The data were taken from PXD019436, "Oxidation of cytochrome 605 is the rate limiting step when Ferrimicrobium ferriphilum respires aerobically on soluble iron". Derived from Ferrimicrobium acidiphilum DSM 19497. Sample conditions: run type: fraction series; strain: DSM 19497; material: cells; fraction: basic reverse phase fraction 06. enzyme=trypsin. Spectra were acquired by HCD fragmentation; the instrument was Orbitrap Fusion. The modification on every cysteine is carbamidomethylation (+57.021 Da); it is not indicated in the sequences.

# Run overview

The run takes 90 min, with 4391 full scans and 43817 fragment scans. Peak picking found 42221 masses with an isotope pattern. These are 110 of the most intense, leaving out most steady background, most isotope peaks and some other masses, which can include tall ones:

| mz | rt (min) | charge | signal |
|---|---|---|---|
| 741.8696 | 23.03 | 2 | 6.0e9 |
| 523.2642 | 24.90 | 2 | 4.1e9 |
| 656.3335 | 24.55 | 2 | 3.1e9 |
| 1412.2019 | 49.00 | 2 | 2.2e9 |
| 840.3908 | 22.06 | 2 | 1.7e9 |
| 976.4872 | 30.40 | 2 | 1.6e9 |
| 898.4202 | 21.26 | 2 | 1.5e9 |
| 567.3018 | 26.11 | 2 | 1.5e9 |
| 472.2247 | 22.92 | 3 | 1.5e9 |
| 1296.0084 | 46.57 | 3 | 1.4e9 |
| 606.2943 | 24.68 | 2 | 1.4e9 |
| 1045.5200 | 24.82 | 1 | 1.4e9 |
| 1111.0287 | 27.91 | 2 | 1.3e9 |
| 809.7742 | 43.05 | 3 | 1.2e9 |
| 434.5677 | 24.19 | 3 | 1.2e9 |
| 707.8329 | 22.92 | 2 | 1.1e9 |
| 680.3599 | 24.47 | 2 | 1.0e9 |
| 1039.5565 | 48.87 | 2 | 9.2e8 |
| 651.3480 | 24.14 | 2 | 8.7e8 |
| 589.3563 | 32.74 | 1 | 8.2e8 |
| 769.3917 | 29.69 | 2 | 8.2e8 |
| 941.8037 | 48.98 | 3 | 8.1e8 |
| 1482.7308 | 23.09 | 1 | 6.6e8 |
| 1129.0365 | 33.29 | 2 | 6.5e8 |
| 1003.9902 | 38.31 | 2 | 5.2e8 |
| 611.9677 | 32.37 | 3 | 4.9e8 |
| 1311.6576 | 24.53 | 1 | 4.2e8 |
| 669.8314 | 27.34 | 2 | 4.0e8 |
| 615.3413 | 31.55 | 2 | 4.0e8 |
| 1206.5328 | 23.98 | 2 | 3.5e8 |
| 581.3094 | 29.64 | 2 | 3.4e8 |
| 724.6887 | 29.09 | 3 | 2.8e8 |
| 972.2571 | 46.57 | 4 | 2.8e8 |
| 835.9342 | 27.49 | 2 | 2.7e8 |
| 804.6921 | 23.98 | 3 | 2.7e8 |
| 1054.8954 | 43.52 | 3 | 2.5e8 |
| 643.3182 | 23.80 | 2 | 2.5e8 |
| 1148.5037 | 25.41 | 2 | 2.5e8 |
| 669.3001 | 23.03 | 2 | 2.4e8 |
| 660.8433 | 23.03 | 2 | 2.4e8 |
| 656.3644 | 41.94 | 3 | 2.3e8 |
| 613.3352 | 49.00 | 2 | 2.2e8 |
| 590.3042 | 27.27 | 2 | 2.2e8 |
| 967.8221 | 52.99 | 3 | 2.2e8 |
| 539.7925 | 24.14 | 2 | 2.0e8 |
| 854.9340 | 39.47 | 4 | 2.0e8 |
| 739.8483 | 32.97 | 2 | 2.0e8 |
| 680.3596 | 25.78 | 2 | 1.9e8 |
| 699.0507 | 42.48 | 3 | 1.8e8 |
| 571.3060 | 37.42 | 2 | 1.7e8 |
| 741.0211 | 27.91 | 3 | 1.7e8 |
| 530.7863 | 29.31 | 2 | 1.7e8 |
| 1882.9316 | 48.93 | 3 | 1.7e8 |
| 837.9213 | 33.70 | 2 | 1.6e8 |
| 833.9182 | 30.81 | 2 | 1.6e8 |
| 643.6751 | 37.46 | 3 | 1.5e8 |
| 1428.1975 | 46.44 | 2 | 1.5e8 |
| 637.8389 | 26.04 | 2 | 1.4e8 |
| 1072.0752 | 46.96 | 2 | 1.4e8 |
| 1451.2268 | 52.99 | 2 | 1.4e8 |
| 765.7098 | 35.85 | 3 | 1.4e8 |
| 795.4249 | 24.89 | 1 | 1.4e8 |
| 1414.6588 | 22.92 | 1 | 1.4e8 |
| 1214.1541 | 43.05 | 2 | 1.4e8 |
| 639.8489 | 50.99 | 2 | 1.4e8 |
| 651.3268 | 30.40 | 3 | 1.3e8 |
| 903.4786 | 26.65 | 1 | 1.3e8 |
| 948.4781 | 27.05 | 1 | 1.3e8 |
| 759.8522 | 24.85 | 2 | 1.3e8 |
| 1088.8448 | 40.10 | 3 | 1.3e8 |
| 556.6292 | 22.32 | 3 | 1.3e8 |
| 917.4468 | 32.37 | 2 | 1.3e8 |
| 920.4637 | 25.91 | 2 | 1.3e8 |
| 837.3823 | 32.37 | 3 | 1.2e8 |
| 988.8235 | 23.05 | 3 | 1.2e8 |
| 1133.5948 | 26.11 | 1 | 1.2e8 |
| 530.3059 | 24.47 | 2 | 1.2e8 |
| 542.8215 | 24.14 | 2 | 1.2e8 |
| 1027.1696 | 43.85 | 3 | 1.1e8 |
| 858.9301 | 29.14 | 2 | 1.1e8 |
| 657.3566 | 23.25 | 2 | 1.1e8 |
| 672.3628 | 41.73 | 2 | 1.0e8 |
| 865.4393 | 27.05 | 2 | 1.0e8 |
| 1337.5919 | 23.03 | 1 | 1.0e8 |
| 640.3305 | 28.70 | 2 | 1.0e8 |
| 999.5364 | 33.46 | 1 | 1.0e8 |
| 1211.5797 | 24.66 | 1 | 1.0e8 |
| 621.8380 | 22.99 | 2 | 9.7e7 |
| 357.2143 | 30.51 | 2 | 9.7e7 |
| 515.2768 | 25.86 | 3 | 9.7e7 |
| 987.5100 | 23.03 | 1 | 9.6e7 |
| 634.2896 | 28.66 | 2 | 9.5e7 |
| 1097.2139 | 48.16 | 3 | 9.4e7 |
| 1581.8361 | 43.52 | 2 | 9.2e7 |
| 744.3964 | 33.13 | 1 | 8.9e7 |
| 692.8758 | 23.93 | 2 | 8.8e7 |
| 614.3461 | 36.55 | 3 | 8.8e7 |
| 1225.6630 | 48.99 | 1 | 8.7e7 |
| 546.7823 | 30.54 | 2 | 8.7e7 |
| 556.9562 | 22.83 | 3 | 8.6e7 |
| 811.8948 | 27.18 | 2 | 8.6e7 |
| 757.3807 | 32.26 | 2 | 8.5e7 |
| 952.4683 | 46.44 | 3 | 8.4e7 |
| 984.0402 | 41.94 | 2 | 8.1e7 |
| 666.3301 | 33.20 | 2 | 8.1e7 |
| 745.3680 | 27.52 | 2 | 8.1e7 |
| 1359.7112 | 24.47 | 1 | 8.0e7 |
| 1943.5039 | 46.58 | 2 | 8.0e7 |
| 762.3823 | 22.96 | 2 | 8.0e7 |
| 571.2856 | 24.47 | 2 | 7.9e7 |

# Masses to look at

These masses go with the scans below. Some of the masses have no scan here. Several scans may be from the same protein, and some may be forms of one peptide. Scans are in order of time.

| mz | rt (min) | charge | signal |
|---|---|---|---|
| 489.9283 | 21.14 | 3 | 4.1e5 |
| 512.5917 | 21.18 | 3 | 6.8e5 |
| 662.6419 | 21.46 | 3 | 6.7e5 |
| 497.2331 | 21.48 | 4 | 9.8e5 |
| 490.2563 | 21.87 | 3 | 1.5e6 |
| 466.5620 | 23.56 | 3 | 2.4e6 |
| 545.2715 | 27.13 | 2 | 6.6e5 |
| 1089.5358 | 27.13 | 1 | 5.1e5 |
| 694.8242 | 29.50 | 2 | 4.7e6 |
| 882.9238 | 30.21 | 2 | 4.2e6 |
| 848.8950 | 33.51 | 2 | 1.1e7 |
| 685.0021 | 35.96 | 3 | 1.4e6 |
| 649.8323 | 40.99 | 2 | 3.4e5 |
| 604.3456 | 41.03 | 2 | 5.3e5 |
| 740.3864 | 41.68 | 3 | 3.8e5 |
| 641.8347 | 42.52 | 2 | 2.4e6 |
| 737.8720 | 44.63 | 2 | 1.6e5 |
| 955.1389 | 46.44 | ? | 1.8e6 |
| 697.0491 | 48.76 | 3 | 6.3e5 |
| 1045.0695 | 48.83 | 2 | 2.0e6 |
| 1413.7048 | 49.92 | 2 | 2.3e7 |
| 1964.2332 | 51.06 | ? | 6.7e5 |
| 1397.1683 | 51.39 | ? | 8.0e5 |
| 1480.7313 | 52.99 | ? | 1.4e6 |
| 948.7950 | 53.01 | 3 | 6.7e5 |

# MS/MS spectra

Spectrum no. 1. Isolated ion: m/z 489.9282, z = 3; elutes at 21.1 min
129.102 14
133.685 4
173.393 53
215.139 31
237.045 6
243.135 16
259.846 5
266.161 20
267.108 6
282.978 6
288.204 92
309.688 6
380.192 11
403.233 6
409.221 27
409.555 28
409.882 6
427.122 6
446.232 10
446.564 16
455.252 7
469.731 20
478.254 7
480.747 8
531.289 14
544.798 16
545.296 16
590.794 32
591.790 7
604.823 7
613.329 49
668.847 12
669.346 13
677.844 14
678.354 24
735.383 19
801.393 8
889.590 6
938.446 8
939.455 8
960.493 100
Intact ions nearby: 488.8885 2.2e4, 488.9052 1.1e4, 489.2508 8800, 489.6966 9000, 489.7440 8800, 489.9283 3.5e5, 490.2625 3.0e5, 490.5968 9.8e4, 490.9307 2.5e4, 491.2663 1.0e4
Peak annotations: y8 960.49 | y2 288.20 | y10^2+ 613.33 | b10^2+ 590.79 | a2 215.14 | y10^3+ iso1 409.56 | y10^3+ 409.22 | y5 678.35 | int(HK) 266.16 | y6 735.38 | b2 243.14 | y9^2+ iso1 545.30 | y9^2+ 544.80 | y11^2+ 677.84 | y4 531.29 | y11-NH3^2+ 669.35 | y11-H2O^2+ 668.85 | b3 380.19 | y8^2+ 480.75 | y10-NH3^2+ 604.82 | int(EH) 267.11 | y3 403.23
Call: LEHKPQGFQDLR [0.99]

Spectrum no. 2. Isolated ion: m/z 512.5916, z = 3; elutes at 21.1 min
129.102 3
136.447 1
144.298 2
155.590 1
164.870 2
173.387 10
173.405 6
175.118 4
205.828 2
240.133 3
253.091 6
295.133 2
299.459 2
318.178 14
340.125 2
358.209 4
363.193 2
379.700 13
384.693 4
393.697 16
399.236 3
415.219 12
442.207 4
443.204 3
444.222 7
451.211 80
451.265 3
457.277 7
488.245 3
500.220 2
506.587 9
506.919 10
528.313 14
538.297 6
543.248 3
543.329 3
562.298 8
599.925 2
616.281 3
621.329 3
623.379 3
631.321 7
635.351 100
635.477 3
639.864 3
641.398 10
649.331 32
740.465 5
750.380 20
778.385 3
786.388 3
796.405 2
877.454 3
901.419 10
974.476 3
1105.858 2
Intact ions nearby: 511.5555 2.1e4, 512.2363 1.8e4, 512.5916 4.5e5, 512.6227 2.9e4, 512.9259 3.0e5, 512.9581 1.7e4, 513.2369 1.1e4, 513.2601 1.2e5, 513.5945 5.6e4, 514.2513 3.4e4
Peak annotations: y5 635.35 | b7^2+ 451.21 | b5 649.33 | y6 750.38 | b6^2+ 393.70 | y5^2+ 318.18 | parent-NH3^3+ 506.92 | b7 901.42 | parent-H2O^3+ 506.59 | b4 562.30 | y7^2+ 444.22 | b5-H2O 631.32 | int(HD) 253.09 | y4 538.30 | b7-H2O^2+ 442.21 | y1 175.12 | b6-H2O^2+ 384.69 | y8 974.48 | b9^2+ 543.25 | b3 399.24 | b6 786.39 | y3 451.27 | int(SHD) 340.13
Call: REIYSHDPSYIR [0.99]
Apparently also in the isolation window: EKPQQGQVLAVGPGK, charge 3, m/z 512.62; its peaks: y4 358.21 | y5 457.28 | y6 528.31 | y7 641.40 | y8 740.47

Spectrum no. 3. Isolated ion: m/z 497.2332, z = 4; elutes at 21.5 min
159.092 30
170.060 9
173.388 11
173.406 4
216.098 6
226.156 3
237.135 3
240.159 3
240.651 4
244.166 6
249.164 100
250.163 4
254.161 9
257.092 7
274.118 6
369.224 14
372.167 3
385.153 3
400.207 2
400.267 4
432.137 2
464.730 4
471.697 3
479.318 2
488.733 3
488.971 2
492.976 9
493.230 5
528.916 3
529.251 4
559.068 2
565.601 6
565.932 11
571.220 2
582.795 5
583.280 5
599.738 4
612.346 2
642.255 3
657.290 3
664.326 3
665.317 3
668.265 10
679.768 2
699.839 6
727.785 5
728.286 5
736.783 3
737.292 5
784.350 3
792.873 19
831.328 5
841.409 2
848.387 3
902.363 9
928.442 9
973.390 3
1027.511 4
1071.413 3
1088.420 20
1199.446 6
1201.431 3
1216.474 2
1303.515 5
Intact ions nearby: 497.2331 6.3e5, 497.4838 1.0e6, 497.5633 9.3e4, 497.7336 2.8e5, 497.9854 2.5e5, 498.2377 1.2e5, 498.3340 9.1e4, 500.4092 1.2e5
Peak annotations: y4^2+ 249.16 | Imm-W 159.09 | y14^2+ 792.87 | int(PR) 254.16 | y8 928.44 | parent-NH3^4+ 492.98 | y12^2+ 699.84 | y2 244.17 | b2 274.12 | int(SQ) 216.10 | y10^2+ 582.80 | parent-NH3^4+ iso1 493.23 | y14^3+ iso1 529.25 | y3 400.27 | y4-NH3^2+ 240.65 | y8^2+ 464.73 | y9 1027.51 | y2-H2O 226.16 | y14^3+ 528.92 | b3-NH3 385.15 | int(HV) 237.14 | y15-NH3^2+ 848.39 | y14-NH3^2+ 784.35 | y11^2+ 664.33 | b13-NH3^2+ 736.78 | int(AYH) 372.17 | b8-NH3^2+ 471.70 | b6-NH3 642.26 | y7 841.41 | b5-NH3 571.22 | int(SNDD) 432.14 | y5 612.35
Call: WSQGEAYHVSNDDPRPK [0.99]

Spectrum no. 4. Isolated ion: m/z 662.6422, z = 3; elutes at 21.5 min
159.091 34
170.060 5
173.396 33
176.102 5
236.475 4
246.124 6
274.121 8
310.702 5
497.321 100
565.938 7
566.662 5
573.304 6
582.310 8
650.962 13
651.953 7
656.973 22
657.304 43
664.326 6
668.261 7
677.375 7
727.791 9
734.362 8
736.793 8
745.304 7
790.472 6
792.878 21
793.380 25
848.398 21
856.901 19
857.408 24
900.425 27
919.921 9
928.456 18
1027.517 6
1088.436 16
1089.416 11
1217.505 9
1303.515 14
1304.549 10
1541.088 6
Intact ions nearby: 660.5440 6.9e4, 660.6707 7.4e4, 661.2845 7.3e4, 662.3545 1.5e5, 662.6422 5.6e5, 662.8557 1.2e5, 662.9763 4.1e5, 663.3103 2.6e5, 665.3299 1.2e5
The same neutral mass as scan 3, at another charge and at about the same time. Recurring here: that scan's b2, y8, y9, y11^2+ and y14^2+.
Peak annotations: y4 497.32 | parent-NH3^3+ iso1 657.30 | Imm-W 159.09 | y16^2+ 900.43 | y14^2+ iso1 793.38 | y15^2+ iso1 857.41 | parent-NH3^3+ 656.97 | y14^2+ 792.88 | y15-NH3^2+ 848.40 | y15^2+ 856.90 | y8 928.46 | b13-NH3^2+ 736.79 | b2 274.12 | b13^2+ 745.30 | y11^2+ 664.33 | y9 1027.52 | a2 246.12
Call: WSQGEAYHVSNDDPRPK [0.90]

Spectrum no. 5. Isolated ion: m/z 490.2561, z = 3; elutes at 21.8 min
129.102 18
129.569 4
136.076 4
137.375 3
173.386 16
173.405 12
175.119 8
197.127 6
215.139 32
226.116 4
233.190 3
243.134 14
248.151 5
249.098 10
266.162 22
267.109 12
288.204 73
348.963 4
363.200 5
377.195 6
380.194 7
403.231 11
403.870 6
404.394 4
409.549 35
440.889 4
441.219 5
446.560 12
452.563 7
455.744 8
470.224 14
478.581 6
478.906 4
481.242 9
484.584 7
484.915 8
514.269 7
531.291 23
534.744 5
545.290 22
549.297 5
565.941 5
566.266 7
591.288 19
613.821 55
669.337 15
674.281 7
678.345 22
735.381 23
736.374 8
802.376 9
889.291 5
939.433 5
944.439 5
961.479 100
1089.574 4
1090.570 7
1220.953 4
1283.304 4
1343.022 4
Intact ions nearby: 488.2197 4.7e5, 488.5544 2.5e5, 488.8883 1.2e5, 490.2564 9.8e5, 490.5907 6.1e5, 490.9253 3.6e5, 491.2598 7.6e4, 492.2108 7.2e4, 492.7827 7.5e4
Relative to scan 1, this peptide measures about 0.98 Da heavier. Shared peaks include that scan's b2, b3, y2, y3, y4 and y6. Moved by the same mass, divided by the ion's charge: that scan's b10^2+ to 591.29, y8 to 961.48, y8^2+ to 481.24, y9^2+ to 545.29, y10^2+ to 613.82.
Peak annotations: y8 961.48 | y2 288.20 | y10^2+ 613.82 | y10^3+ 409.55 | a2 215.14 | y4 531.29 | y6 735.38 | int(HK) 266.16 | y9^2+ 545.29 | b10^2+ 591.29 | y11-H2O^2+ 669.34 | b2 243.13 | int(EH) 267.11 | y3 403.23 | int(EH-H2O) 249.10 | y8^2+ 481.24 | y1 175.12 | parent-NH3^3+ iso1 484.92 | y4-NH3 514.27 | int(PQ[Deamidated]GFQD) 674.28 | b3 380.19 | parent-NH3^3+ 484.58 | y11^3+ 452.56 | y9 1089.57
Call: LEHKPQ[Deamidated]GFQDLR [0.95]

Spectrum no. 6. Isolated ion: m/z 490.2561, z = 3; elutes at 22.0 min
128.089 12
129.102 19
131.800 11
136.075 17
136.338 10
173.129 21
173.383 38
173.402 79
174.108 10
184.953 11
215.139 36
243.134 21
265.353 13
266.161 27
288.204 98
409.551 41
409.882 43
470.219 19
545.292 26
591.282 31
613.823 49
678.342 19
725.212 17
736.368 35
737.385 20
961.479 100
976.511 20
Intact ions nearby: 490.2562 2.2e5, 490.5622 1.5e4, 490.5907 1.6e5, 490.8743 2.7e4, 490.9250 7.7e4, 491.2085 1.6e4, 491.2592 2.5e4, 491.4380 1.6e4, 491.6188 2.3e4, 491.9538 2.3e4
Same precursor as scan 5 and at about the same time. A modification may sit on another residue here, which would move the fragments between the two sites. Shared peaks include that scan's b2, b10^2+, y2, y8, y9^2+, y10^2+ and y10^3+.
Peak annotations: y8 961.48 | y2 288.20 | y10^2+ 613.82 | y10^3+ iso1 409.88 | y10^3+ 409.55 | a2 215.14 | y6 736.37 | b10^2+ 591.28 | int(HK) 266.16 | y9^2+ 545.29 | b2 243.13 | y11^2+ 678.34
Call: LEHKPQGFQ[Deamidated]DLR [0.90]

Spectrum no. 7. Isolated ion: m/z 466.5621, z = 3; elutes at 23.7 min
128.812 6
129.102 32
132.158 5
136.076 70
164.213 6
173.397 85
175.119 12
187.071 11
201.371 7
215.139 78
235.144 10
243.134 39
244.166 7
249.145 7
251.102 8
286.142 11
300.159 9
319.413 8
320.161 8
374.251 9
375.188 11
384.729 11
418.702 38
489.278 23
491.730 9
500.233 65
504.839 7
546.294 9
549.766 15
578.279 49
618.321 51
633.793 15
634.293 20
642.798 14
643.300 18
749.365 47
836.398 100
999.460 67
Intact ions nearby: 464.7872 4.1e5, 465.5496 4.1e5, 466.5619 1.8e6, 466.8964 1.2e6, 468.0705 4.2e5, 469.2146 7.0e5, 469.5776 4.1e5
Peak annotations: y7 836.40 | a2 215.14 | Imm-Y 136.08 | y8 999.46 | y8^2+ 500.23 | y5 618.32 | y10^2+ 578.28 | y6 749.37 | b2 243.13 | y7^2+ 418.70 | y4 489.28 | y11-NH3^2+ 634.29 | y11^2+ iso1 643.30 | y11-H2O^2+ 633.79 | y9^2+ 549.77 | y11^2+ 642.80 | y1 175.12 | int(EGV) 286.14 | y6^2+ 375.19 | int(EG) 187.07 | b3 300.16 | y3 374.25 | int(YS) 251.10 | int(GVY) 320.16
Call: LEGVYSMEDAKR [0.99]

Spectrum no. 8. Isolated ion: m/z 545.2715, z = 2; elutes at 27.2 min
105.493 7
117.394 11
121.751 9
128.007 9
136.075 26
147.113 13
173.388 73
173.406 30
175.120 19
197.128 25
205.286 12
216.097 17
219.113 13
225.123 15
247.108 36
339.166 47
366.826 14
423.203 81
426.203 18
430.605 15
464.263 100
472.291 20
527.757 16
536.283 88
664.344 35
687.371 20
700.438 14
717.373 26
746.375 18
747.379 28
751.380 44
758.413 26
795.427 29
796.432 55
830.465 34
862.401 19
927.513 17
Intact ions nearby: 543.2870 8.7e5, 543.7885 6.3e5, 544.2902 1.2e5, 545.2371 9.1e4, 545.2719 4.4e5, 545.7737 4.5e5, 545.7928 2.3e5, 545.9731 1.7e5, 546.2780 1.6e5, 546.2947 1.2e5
Peak annotations: y4 536.28 | y3 423.20 | b3 339.17 | y6 751.38 | y5 664.34 | a2 197.13 | y4-CH4SO 472.29 | y1 175.12 | b4 426.20 | b2 225.12
Call: [Gln->pyro-Glu]-QINSQLTM[Oxidation]R [0.99]

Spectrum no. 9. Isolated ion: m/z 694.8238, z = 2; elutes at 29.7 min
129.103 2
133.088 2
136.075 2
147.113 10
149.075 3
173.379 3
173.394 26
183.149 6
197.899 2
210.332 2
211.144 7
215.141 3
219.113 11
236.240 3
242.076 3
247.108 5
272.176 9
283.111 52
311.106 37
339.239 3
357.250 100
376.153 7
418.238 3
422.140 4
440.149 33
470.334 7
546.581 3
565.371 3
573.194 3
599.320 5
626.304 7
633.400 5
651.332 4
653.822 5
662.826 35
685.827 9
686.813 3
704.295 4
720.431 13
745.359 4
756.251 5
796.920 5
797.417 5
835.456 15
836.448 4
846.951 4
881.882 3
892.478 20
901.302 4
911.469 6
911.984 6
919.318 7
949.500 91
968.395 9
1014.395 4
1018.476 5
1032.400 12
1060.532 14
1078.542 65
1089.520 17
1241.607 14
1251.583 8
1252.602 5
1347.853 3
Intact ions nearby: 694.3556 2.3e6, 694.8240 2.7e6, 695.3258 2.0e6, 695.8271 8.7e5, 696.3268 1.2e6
Peak annotations: y3 357.25 | y9 949.50 | y10 1078.54 | a2 283.11 | b2 311.11 | parent-CH4SO^2+ 662.83 | b3 440.15 | y8 892.48 | y7 835.46 | y11 1241.61 | y10-H2O 1060.53 | y6 720.43 | b9 1032.40 | y1 147.11 | b9-CH4SO 968.40 | y4 470.33 | b3-CH4SO 376.15 | b8 919.32 | int(IP) 211.14 | int(IP-CO) 183.15 | b2-CH4SO 247.11 | b7 756.25 | y5 633.40 | b8-H2O 901.30 | b9-H2O 1014.40 | b3-H2O 422.14 | y3-H2O 339.24 | Imm-Y 136.08 | y1-H2O 129.10
Call: M[Oxidation]YEGGN[Deamidated]SYIPLK [0.99]

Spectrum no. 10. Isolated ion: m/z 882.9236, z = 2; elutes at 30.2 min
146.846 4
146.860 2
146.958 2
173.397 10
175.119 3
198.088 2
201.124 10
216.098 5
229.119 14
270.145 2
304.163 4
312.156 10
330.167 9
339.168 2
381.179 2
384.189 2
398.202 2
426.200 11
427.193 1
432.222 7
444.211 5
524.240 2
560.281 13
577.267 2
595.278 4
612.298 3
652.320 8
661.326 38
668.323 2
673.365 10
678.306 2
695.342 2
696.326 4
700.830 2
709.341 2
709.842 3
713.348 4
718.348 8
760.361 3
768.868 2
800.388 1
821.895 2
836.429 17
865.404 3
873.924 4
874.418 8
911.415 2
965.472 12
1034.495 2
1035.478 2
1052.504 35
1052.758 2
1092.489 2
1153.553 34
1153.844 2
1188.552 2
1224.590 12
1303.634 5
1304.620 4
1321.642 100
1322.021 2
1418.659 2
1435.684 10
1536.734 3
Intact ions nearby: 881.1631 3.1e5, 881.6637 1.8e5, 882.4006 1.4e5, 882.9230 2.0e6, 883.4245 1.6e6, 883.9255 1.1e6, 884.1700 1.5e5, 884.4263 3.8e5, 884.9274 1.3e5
Peak annotations: y11 1321.64 | y11^2+ 661.33 | y8 1052.50 | y9 1153.55 | y6 836.43 | b2 229.12 | y4 560.28 | y10 1224.59 | y7 965.47 | b4-H2O 426.20 | a2 201.12 | y5 673.37 | y12 1435.68 | b3-H2O 312.16 | b3 330.17 | y12^2+ 718.35 | parent-NH3^2+ 874.42 | y11-H2O^2+ 652.32 | y3 432.22 | b4 444.21 | y11-H2O 1303.63 | int(TN) 216.10 | parent-H2O^2+ 873.92 | b7-NH3 696.33 | y11-NH3 1304.62 | b7 713.35 | y2 304.16 | b6-NH3 595.28 | y1 175.12 | y12-H2O^2+ iso1 709.84 | b6 612.30 | y13 1536.73 | y13-NH3^2+ 760.36 | y12-H2O^2+ 709.34 | b7-H2O 695.34 | b5-NH3 524.24 | b10 1092.49 | b9-H2O 911.42 | int(TN-H2O) 198.09 | y8-NH3 1035.48 | int(TNPA) 384.19 | y13^2+ 768.87 | y8-H2O 1034.50 | int(PAT) 270.15 | y12-NH3 1418.66 | b11-NH3 1188.55 | b8 800.39
Call: DLTNPATSEYLQQER [0.99]

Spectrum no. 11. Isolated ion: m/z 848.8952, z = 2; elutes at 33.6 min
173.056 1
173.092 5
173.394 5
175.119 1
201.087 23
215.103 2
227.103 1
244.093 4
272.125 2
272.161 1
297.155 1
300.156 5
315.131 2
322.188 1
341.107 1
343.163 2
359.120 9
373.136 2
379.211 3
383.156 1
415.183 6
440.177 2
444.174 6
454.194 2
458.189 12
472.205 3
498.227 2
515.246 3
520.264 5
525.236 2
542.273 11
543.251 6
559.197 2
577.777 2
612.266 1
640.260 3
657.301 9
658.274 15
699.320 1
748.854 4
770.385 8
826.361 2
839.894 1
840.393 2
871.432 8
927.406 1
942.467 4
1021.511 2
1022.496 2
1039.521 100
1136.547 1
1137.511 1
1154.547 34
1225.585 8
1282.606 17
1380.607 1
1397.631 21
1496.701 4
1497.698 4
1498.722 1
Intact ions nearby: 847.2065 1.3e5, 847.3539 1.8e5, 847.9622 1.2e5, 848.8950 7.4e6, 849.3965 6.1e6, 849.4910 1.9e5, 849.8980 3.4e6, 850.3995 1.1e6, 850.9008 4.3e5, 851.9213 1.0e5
Peak annotations: y9 1039.52 | y10 1154.55 | b2 201.09 | y13 1397.63 | y12 1282.61 | b7 658.27 | y4 542.27 | y5 657.30 | int(DGAD) 359.12 | y11 1225.59 | y6 770.39 | y7 871.43 | b4 415.18 | y9^2+ 520.26 | b3 300.16 | a2 173.09 | y8 942.47 | y14 iso1 1497.70 | int(DGA) 244.09 | y14 1496.70 | y14^2+ 748.85 | y3 379.21 | b7-H2O 640.26 | b5 472.21 | b5-H2O 454.19 | int(VDG) 272.13 | parent-H2O^2+ iso1 840.39 | int(VD) 215.10 | y9-H2O 1021.51 | b6-H2O 525.24 | y10^2+ 577.78 | int(VDGA) 343.16 | b9 826.36 | b10 927.41 | y10-H2O 1136.55 | b12-H2O 1137.51 | y1 175.12 | int(DG) 173.06 | a3 272.16 | parent-H2O^2+ 839.89 | y13-NH3 1380.61 | y13^2+ 699.32 | y2 322.19
Call: AEVDGADPATLDYGFR [0.99]

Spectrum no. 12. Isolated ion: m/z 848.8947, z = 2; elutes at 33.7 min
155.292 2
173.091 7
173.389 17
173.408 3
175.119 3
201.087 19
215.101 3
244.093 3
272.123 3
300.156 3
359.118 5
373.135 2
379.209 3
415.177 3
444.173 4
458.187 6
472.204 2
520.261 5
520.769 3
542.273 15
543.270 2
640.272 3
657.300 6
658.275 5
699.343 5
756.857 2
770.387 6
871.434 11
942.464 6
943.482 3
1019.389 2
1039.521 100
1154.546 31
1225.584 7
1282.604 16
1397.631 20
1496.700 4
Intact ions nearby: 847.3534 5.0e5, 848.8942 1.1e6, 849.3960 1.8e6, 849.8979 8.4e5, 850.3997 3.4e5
The same precursor as scan 11 and at about the same time. Shared peaks include scan 11's y8, y9, y9^2+, y10, y11, y12, y13 and y14.
Peak annotations: y9 1039.52 | y10 1154.55 | y13 1397.63 | b2 201.09 | y12 1282.60 | y4 542.27 | y7 871.43 | y11 1225.58 | a2 173.09 | y5 657.30 | y6 770.39 | y8 942.46 | int(DGAD) 359.12 | b7 658.28 | y9^2+ 520.26 | y14 1496.70 | b3 300.16 | y3 379.21 | b4 415.18 | int(DGA) 244.09 | int(VDG) 272.12 | int(VD) 215.10 | y5-NH3 640.27 | y1 175.12 | b5 472.20
Call: AEVDGADPATLDYGFR [0.99]

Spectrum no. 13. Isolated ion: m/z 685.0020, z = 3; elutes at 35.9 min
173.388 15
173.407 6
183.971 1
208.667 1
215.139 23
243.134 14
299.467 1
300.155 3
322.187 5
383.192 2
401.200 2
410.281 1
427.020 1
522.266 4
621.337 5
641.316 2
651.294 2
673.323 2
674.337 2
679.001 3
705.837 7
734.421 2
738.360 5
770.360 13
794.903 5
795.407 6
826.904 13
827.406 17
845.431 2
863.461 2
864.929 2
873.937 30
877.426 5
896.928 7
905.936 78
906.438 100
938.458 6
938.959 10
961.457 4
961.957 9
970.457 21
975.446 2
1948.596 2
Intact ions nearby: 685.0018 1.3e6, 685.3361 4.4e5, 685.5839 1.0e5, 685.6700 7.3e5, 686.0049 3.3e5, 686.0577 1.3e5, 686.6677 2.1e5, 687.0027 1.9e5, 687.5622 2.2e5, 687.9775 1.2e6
Peak annotations: y15^2+ iso1 906.44 | y15^2+ 905.94 | y15-CH4SO^2+ 873.94 | a2 215.14 | y16^2+ 970.46 | y13^2+ iso1 827.41 | b2 243.13 | y13^2+ 826.90 | y12^2+ 770.36 | y16-CH4SO^2+ iso1 938.96 | y15-H2O^2+ 896.93 | y11^2+ 705.84 | y16-CH4SO^2+ 938.46 | y13-CH4SO^2+ iso1 795.41 | y5 621.34 | y12-CH4SO^2+ 738.36 | y14^2+ 877.43 | y13-CH4SO^2+ 794.90 | y2 322.19 | y4 522.27 | y8-NH3 961.46 | parent-H2O^3+ 679.00 | b3 300.16 | y10^2+ 641.32 | y14-CH4SO^2+ 845.43 | b4 401.20 | b11-H2O^2+ 651.29 | y6 734.42 | b4-H2O 383.19 | y7 863.46
Call: LEGTLEEM[Oxidation]RDELVAEFR [0.99]

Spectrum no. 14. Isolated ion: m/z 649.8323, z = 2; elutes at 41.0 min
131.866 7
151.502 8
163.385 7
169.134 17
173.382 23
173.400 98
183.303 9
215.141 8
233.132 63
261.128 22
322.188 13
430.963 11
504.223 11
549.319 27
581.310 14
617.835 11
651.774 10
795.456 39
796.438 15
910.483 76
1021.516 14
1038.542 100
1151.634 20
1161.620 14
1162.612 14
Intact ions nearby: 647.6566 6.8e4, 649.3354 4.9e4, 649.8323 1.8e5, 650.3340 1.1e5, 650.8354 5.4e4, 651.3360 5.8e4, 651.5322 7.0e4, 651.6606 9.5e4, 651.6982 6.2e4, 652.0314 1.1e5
Peak annotations: y8 1038.54 | y7 910.48 | a2 233.13 | y6 795.46 | y4 549.32 | b2 261.13 | y9 1151.63 | y8-NH3 1021.52 | y2 322.19 | parent-CH4SO^2+ 617.84 | b4 504.22
Call: M[Oxidation]LQN[Deamidated]FVNIFR [0.98]

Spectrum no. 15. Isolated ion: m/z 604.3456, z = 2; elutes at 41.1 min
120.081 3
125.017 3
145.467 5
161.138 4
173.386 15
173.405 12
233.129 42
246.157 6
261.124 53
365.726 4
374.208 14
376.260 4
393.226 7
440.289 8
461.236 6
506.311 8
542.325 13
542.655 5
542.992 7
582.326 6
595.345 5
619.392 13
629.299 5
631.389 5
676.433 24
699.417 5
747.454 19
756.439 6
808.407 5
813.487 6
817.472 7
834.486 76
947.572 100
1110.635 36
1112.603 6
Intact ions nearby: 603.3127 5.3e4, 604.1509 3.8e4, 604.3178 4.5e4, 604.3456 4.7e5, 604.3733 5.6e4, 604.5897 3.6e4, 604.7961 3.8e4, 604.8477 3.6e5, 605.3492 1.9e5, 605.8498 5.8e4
Peak annotations: y8 947.57 | y7 834.49 | b2 261.12 | a2 233.13 | y9 1110.64 | y6 747.45 | b3 374.21 | y5 619.39 | y4 506.31 | y3 393.23 | y2 246.16 | b4 461.24 | parent-H2O^2+ 595.35 | Imm-F 120.08
Call: PYLSQLLFAR [0.99]

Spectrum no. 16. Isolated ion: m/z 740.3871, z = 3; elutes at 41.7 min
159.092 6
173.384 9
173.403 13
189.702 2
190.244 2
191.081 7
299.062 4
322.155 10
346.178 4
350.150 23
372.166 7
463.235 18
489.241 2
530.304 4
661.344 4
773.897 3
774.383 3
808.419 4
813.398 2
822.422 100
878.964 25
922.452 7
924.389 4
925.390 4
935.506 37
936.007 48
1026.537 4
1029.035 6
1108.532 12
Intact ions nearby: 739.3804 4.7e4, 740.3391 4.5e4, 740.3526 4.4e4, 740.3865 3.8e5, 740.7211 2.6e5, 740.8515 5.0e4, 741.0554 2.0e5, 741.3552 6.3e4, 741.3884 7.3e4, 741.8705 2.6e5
Peak annotations: y15^2+ 822.42 | y17^2+ iso1 936.01 | y17^2+ 935.51 | y16^2+ 878.96 | b2 350.15 | b3 463.24 | a2 322.16 | Imm-W 159.09 | y14^2+ 773.90
Call: YWLLPSSGELGAPICFRPR [0.60]; or another sequence or form [0.40]

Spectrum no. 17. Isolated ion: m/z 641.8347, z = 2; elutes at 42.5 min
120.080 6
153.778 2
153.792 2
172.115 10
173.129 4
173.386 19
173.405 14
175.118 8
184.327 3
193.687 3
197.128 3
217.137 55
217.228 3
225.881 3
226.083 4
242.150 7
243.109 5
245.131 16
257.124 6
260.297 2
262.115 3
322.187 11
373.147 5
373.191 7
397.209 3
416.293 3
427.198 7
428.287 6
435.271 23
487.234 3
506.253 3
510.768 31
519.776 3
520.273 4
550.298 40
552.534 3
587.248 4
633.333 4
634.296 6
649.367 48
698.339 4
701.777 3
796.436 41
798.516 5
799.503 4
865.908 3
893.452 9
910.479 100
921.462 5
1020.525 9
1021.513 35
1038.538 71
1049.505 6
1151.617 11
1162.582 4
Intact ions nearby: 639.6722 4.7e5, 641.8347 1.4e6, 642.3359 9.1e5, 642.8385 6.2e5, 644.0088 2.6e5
Against scan 14, this peptide measures about 16.00 Da lighter. Recurring here: that scan's y2, y7, y8 and y9. Shifted by that mass: that scan's b2 to 245.13.
Peak annotations: y7 910.48 | y8 1038.54 | a2 217.14 | y5 649.37 | y6 796.44 | y4 550.30 | y8-NH3 1021.51 | y3 435.27 | b2 245.13 | y2 322.19 | y9 1151.62 | y7-NH3 893.45 | y1 175.12 | b3 373.19 | int(LQ) 242.15 | Imm-F 120.08 | b5 634.30 | int(QN) 243.11 | y8^2+ 519.78 | b4 487.23
Call: MLQNFVN[Deamidated]IFR [0.99]

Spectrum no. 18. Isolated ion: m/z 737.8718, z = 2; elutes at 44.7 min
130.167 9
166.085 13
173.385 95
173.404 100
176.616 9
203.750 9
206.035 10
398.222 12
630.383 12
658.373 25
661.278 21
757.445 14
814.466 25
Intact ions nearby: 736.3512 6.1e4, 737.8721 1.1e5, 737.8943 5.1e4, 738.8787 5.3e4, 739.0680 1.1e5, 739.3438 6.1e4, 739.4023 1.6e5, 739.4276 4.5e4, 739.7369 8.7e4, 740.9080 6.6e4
Peak annotations: b5 658.37 | b7 814.47 | y6 661.28 | b6 757.45 | y1 166.09 | a5 630.38 | b3 398.22
Call: LFHLFVGPPADDF [0.90]

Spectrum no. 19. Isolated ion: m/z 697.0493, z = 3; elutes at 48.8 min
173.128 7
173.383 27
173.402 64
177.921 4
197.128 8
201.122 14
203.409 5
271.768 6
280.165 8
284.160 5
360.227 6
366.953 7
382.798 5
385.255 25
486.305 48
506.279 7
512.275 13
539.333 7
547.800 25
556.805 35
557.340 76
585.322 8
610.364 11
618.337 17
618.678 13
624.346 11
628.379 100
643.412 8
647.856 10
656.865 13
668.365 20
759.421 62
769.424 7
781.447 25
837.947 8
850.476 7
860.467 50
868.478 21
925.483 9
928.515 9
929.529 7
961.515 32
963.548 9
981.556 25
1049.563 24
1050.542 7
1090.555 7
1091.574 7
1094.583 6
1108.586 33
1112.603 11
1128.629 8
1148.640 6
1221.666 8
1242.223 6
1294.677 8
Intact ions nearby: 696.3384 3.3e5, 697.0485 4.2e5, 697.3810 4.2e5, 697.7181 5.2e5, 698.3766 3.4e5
Peak annotations: y6 628.38 | y5 557.34 | y7 759.42 | y8 860.47 | y4 486.31 | y10 1108.59 | y9 961.52 | b10 981.56 | y3 385.26 | b9 868.48 | b2 201.12 | int(PVSLN[Deamidated]) 512.28 | y6-H2O 610.36 | b10-H2O 963.55 | b3-H2O 280.17 | int(PV) 197.13 | b11 1128.63 | y16-H2O^2+ 837.95 | y11 1221.67 | a2 173.13 | y5-H2O 539.33 | b9-H2O 850.48 | int(VIF) 360.23 | int(SPV) 284.16
Call: LSPVSLN[Deamidated]GVIFTTMAATPLR [0.90]

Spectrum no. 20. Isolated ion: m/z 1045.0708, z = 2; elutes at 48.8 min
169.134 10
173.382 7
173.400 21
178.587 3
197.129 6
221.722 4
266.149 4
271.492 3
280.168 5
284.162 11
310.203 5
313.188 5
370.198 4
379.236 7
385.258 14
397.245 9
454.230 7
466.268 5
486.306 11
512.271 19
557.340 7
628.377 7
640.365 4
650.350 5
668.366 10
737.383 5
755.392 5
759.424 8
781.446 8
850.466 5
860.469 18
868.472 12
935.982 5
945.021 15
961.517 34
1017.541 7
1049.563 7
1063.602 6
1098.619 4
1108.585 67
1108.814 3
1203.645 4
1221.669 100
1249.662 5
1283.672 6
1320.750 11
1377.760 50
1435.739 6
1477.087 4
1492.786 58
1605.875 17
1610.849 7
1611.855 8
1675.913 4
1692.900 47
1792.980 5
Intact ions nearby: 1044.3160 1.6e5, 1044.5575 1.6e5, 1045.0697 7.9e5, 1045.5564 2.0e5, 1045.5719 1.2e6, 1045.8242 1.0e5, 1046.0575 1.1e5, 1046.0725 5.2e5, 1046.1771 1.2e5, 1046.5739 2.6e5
Same neutral mass as scan 19, at another charge and at about the same time. Recurring here: scan 19's y4, y5, y6, y7, y8, y9, y10 and y11.
Peak annotations: y11 1221.67 | y10 1108.59 | y14 1492.79 | y13 1377.76 | y16 1692.90 | y9 961.52 | int(PVSLN[Deamidated]) 512.27 | y8 860.47 | y15 1605.88 | y18^2+ 945.02 | y3 385.26 | b9 868.47 | int(SPV) 284.16 | y12 1320.75 | y4 486.31 | int(PV-CO) 169.13 | b4 397.25 | y7 759.42 | y5 557.34 | b4-H2O 379.24 | y6 628.38 | int(PV) 197.13 | b9-H2O 850.47 | b5-H2O 466.27 | b3-H2O 280.17 | int(SPV-H2O) 266.15 | y11-H2O 1203.65
Call: LSPVSLN[Deamidated]GVIFTTMAATPLR [0.99]

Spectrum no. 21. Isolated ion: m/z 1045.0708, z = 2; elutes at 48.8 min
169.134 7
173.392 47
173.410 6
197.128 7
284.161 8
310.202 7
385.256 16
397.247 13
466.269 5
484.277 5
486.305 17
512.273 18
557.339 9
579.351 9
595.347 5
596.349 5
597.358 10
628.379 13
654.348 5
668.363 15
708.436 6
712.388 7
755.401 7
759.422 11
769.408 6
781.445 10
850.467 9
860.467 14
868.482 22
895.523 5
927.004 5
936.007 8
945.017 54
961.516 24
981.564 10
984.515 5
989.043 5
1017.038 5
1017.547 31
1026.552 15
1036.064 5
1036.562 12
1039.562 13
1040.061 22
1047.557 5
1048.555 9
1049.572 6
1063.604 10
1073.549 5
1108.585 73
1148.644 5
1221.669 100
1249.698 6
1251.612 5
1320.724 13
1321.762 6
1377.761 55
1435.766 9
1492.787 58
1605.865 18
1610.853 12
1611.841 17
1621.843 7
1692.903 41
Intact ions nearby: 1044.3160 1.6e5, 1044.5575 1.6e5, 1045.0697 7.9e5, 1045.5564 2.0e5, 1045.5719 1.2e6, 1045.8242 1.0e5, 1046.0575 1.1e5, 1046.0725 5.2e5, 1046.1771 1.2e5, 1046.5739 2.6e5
The same precursor as scan 20 and at about the same time. Recurring here: scan 20's y9, y10, y11, y13, y14, y15, y16 and y18^2+.
Peak annotations: y11 1221.67 | y10 1108.59 | y14 1492.79 | y13 1377.76 | y18^2+ 945.02 | y16 1692.90 | y9 961.52 | b9 868.48 | int(PVSLN[Deamidated]) 512.27 | y15 1605.87 | y4 486.31 | y3 385.26 | y8 860.47 | b4 397.25 | y6 628.38 | parent-NH3^2+ 1036.56 | y7 759.42 | b10 981.56 | b6 597.36 | y5 557.34 | b9-H2O 850.47 | b6-H2O 579.35 | y18-H2O^2+ 936.01 | int(SPV) 284.16 | int(PV) 197.13 | b7 712.39 | int(PV-CO) 169.13 | b8 769.41 | b5-H2O 466.27 | b5 484.28 | parent-H2O^2+ 1036.06
Call: LSPVSLN[Deamidated]GVIFTTMAATPLR [0.99]

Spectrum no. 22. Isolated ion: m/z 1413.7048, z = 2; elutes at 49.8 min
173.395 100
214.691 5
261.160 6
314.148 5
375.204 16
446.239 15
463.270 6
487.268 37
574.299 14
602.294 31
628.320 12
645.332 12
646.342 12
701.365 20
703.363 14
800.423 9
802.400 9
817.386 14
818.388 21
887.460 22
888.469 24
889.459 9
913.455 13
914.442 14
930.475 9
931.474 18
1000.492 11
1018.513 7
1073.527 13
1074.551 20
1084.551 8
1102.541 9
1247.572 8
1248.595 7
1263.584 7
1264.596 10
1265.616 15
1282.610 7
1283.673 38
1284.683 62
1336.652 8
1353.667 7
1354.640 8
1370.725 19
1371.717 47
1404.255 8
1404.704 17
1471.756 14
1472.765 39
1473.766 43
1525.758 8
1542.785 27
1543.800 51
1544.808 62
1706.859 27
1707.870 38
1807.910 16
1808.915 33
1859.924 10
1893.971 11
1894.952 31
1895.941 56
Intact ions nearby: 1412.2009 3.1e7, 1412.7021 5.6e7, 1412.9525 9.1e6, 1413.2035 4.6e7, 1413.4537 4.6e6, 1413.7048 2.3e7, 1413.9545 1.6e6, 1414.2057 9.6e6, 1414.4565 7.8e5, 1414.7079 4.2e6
Peak annotations: nothing assigned
Call: unassigned
A peptide near this m/z would explain some peaks: FLNAQAGDLSTYATSPIWSVVDGPWK, charge 2, m/z 1412.20; its peaks: b2 261.16 | b3 375.20 | b4 446.24 | y4 487.27 | b5 574.30 | y5 602.29 | b6 645.33 | y6 701.37 | b8 817.39 | y8 887.46 | y11 1283.67 | y13 1471.76 | y14 1542.79

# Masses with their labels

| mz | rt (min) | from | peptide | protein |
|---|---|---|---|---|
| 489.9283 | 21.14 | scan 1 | LEHKPQGFQDLR | ptrB |
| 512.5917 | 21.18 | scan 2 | REIYSHDPSYIR | leuS |
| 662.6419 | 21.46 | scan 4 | WSQGEAYHVSNDDPRPK | leuS |
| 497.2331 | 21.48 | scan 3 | WSQGEAYHVSNDDPRPK | leuS |
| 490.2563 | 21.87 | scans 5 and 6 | LEHKPQ[Deamidated]GFQDLR | ptrB |
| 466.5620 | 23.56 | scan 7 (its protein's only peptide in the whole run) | LEGVYSMEDAKR | rimM (rests on one peptide) |
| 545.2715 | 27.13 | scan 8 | [Gln->pyro-Glu]-QINSQLTM[Oxidation]R | secY |
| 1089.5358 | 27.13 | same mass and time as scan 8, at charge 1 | [Gln->pyro-Glu]-QINSQLTM[Oxidation]R | secY |
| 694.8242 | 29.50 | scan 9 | M[Oxidation]YEGGN[Deamidated]SYIPLK | secY |
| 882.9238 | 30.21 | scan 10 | DLTNPATSEYLQQER | ptrB |
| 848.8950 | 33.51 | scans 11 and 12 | AEVDGADPATLDYGFR | leuS |
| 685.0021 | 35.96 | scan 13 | LEGTLEEM[Oxidation]RDELVAEFR | ptrB |
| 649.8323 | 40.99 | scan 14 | M[Oxidation]LQN[Deamidated]FVNIFR | secY |
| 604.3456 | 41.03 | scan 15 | PYLSQLLFAR | ptrB |
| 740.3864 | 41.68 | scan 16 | YWLLPSSGELGAPICFRPR (uncertain) | ptrB, if the peptide is right |
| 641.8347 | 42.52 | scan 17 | MLQNFVN[Deamidated]IFR | secY |
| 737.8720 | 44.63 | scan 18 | LFHLFVGPPADDF | leuS |
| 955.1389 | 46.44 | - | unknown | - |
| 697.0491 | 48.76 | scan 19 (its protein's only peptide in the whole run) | LSPVSLN[Deamidated]GVIFTTMAATPLR | PBP domain-containing protein (A0A0D8FYS0) (rests on one peptide) |
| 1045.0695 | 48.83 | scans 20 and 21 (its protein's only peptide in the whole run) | LSPVSLN[Deamidated]GVIFTTMAATPLR | PBP domain-containing protein (A0A0D8FYS0) (rests on one peptide) |
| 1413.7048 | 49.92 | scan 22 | unknown | - |
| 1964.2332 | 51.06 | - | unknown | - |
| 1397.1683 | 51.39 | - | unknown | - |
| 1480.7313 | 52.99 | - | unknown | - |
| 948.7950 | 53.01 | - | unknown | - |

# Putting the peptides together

- Scans 1, 5, 6, 10, 13 and 15: 4 peptides of Protease 2 (ptrB, A0A0D8FYJ7). These scans cover residues 28-37, 68-82, 88-104 and 534-545 of its 718 residues. Scan 16 may belong here too.
- Scans 2, 3, 4, 11, 12 and 18: 4 peptides of Leucine--tRNA ligase (leuS, A0A0D8FV22). These scans cover residues 27-43, 132-143, 614-626 and 703-718 of its 820 residues.
- Scans 8, 9, 14 and 17: 3 peptides of Protein translocase subunit SecY (secY, A0A0D8FYR4). These scans cover residues 1-10, 255-266 and 416-424 of its 431 residues.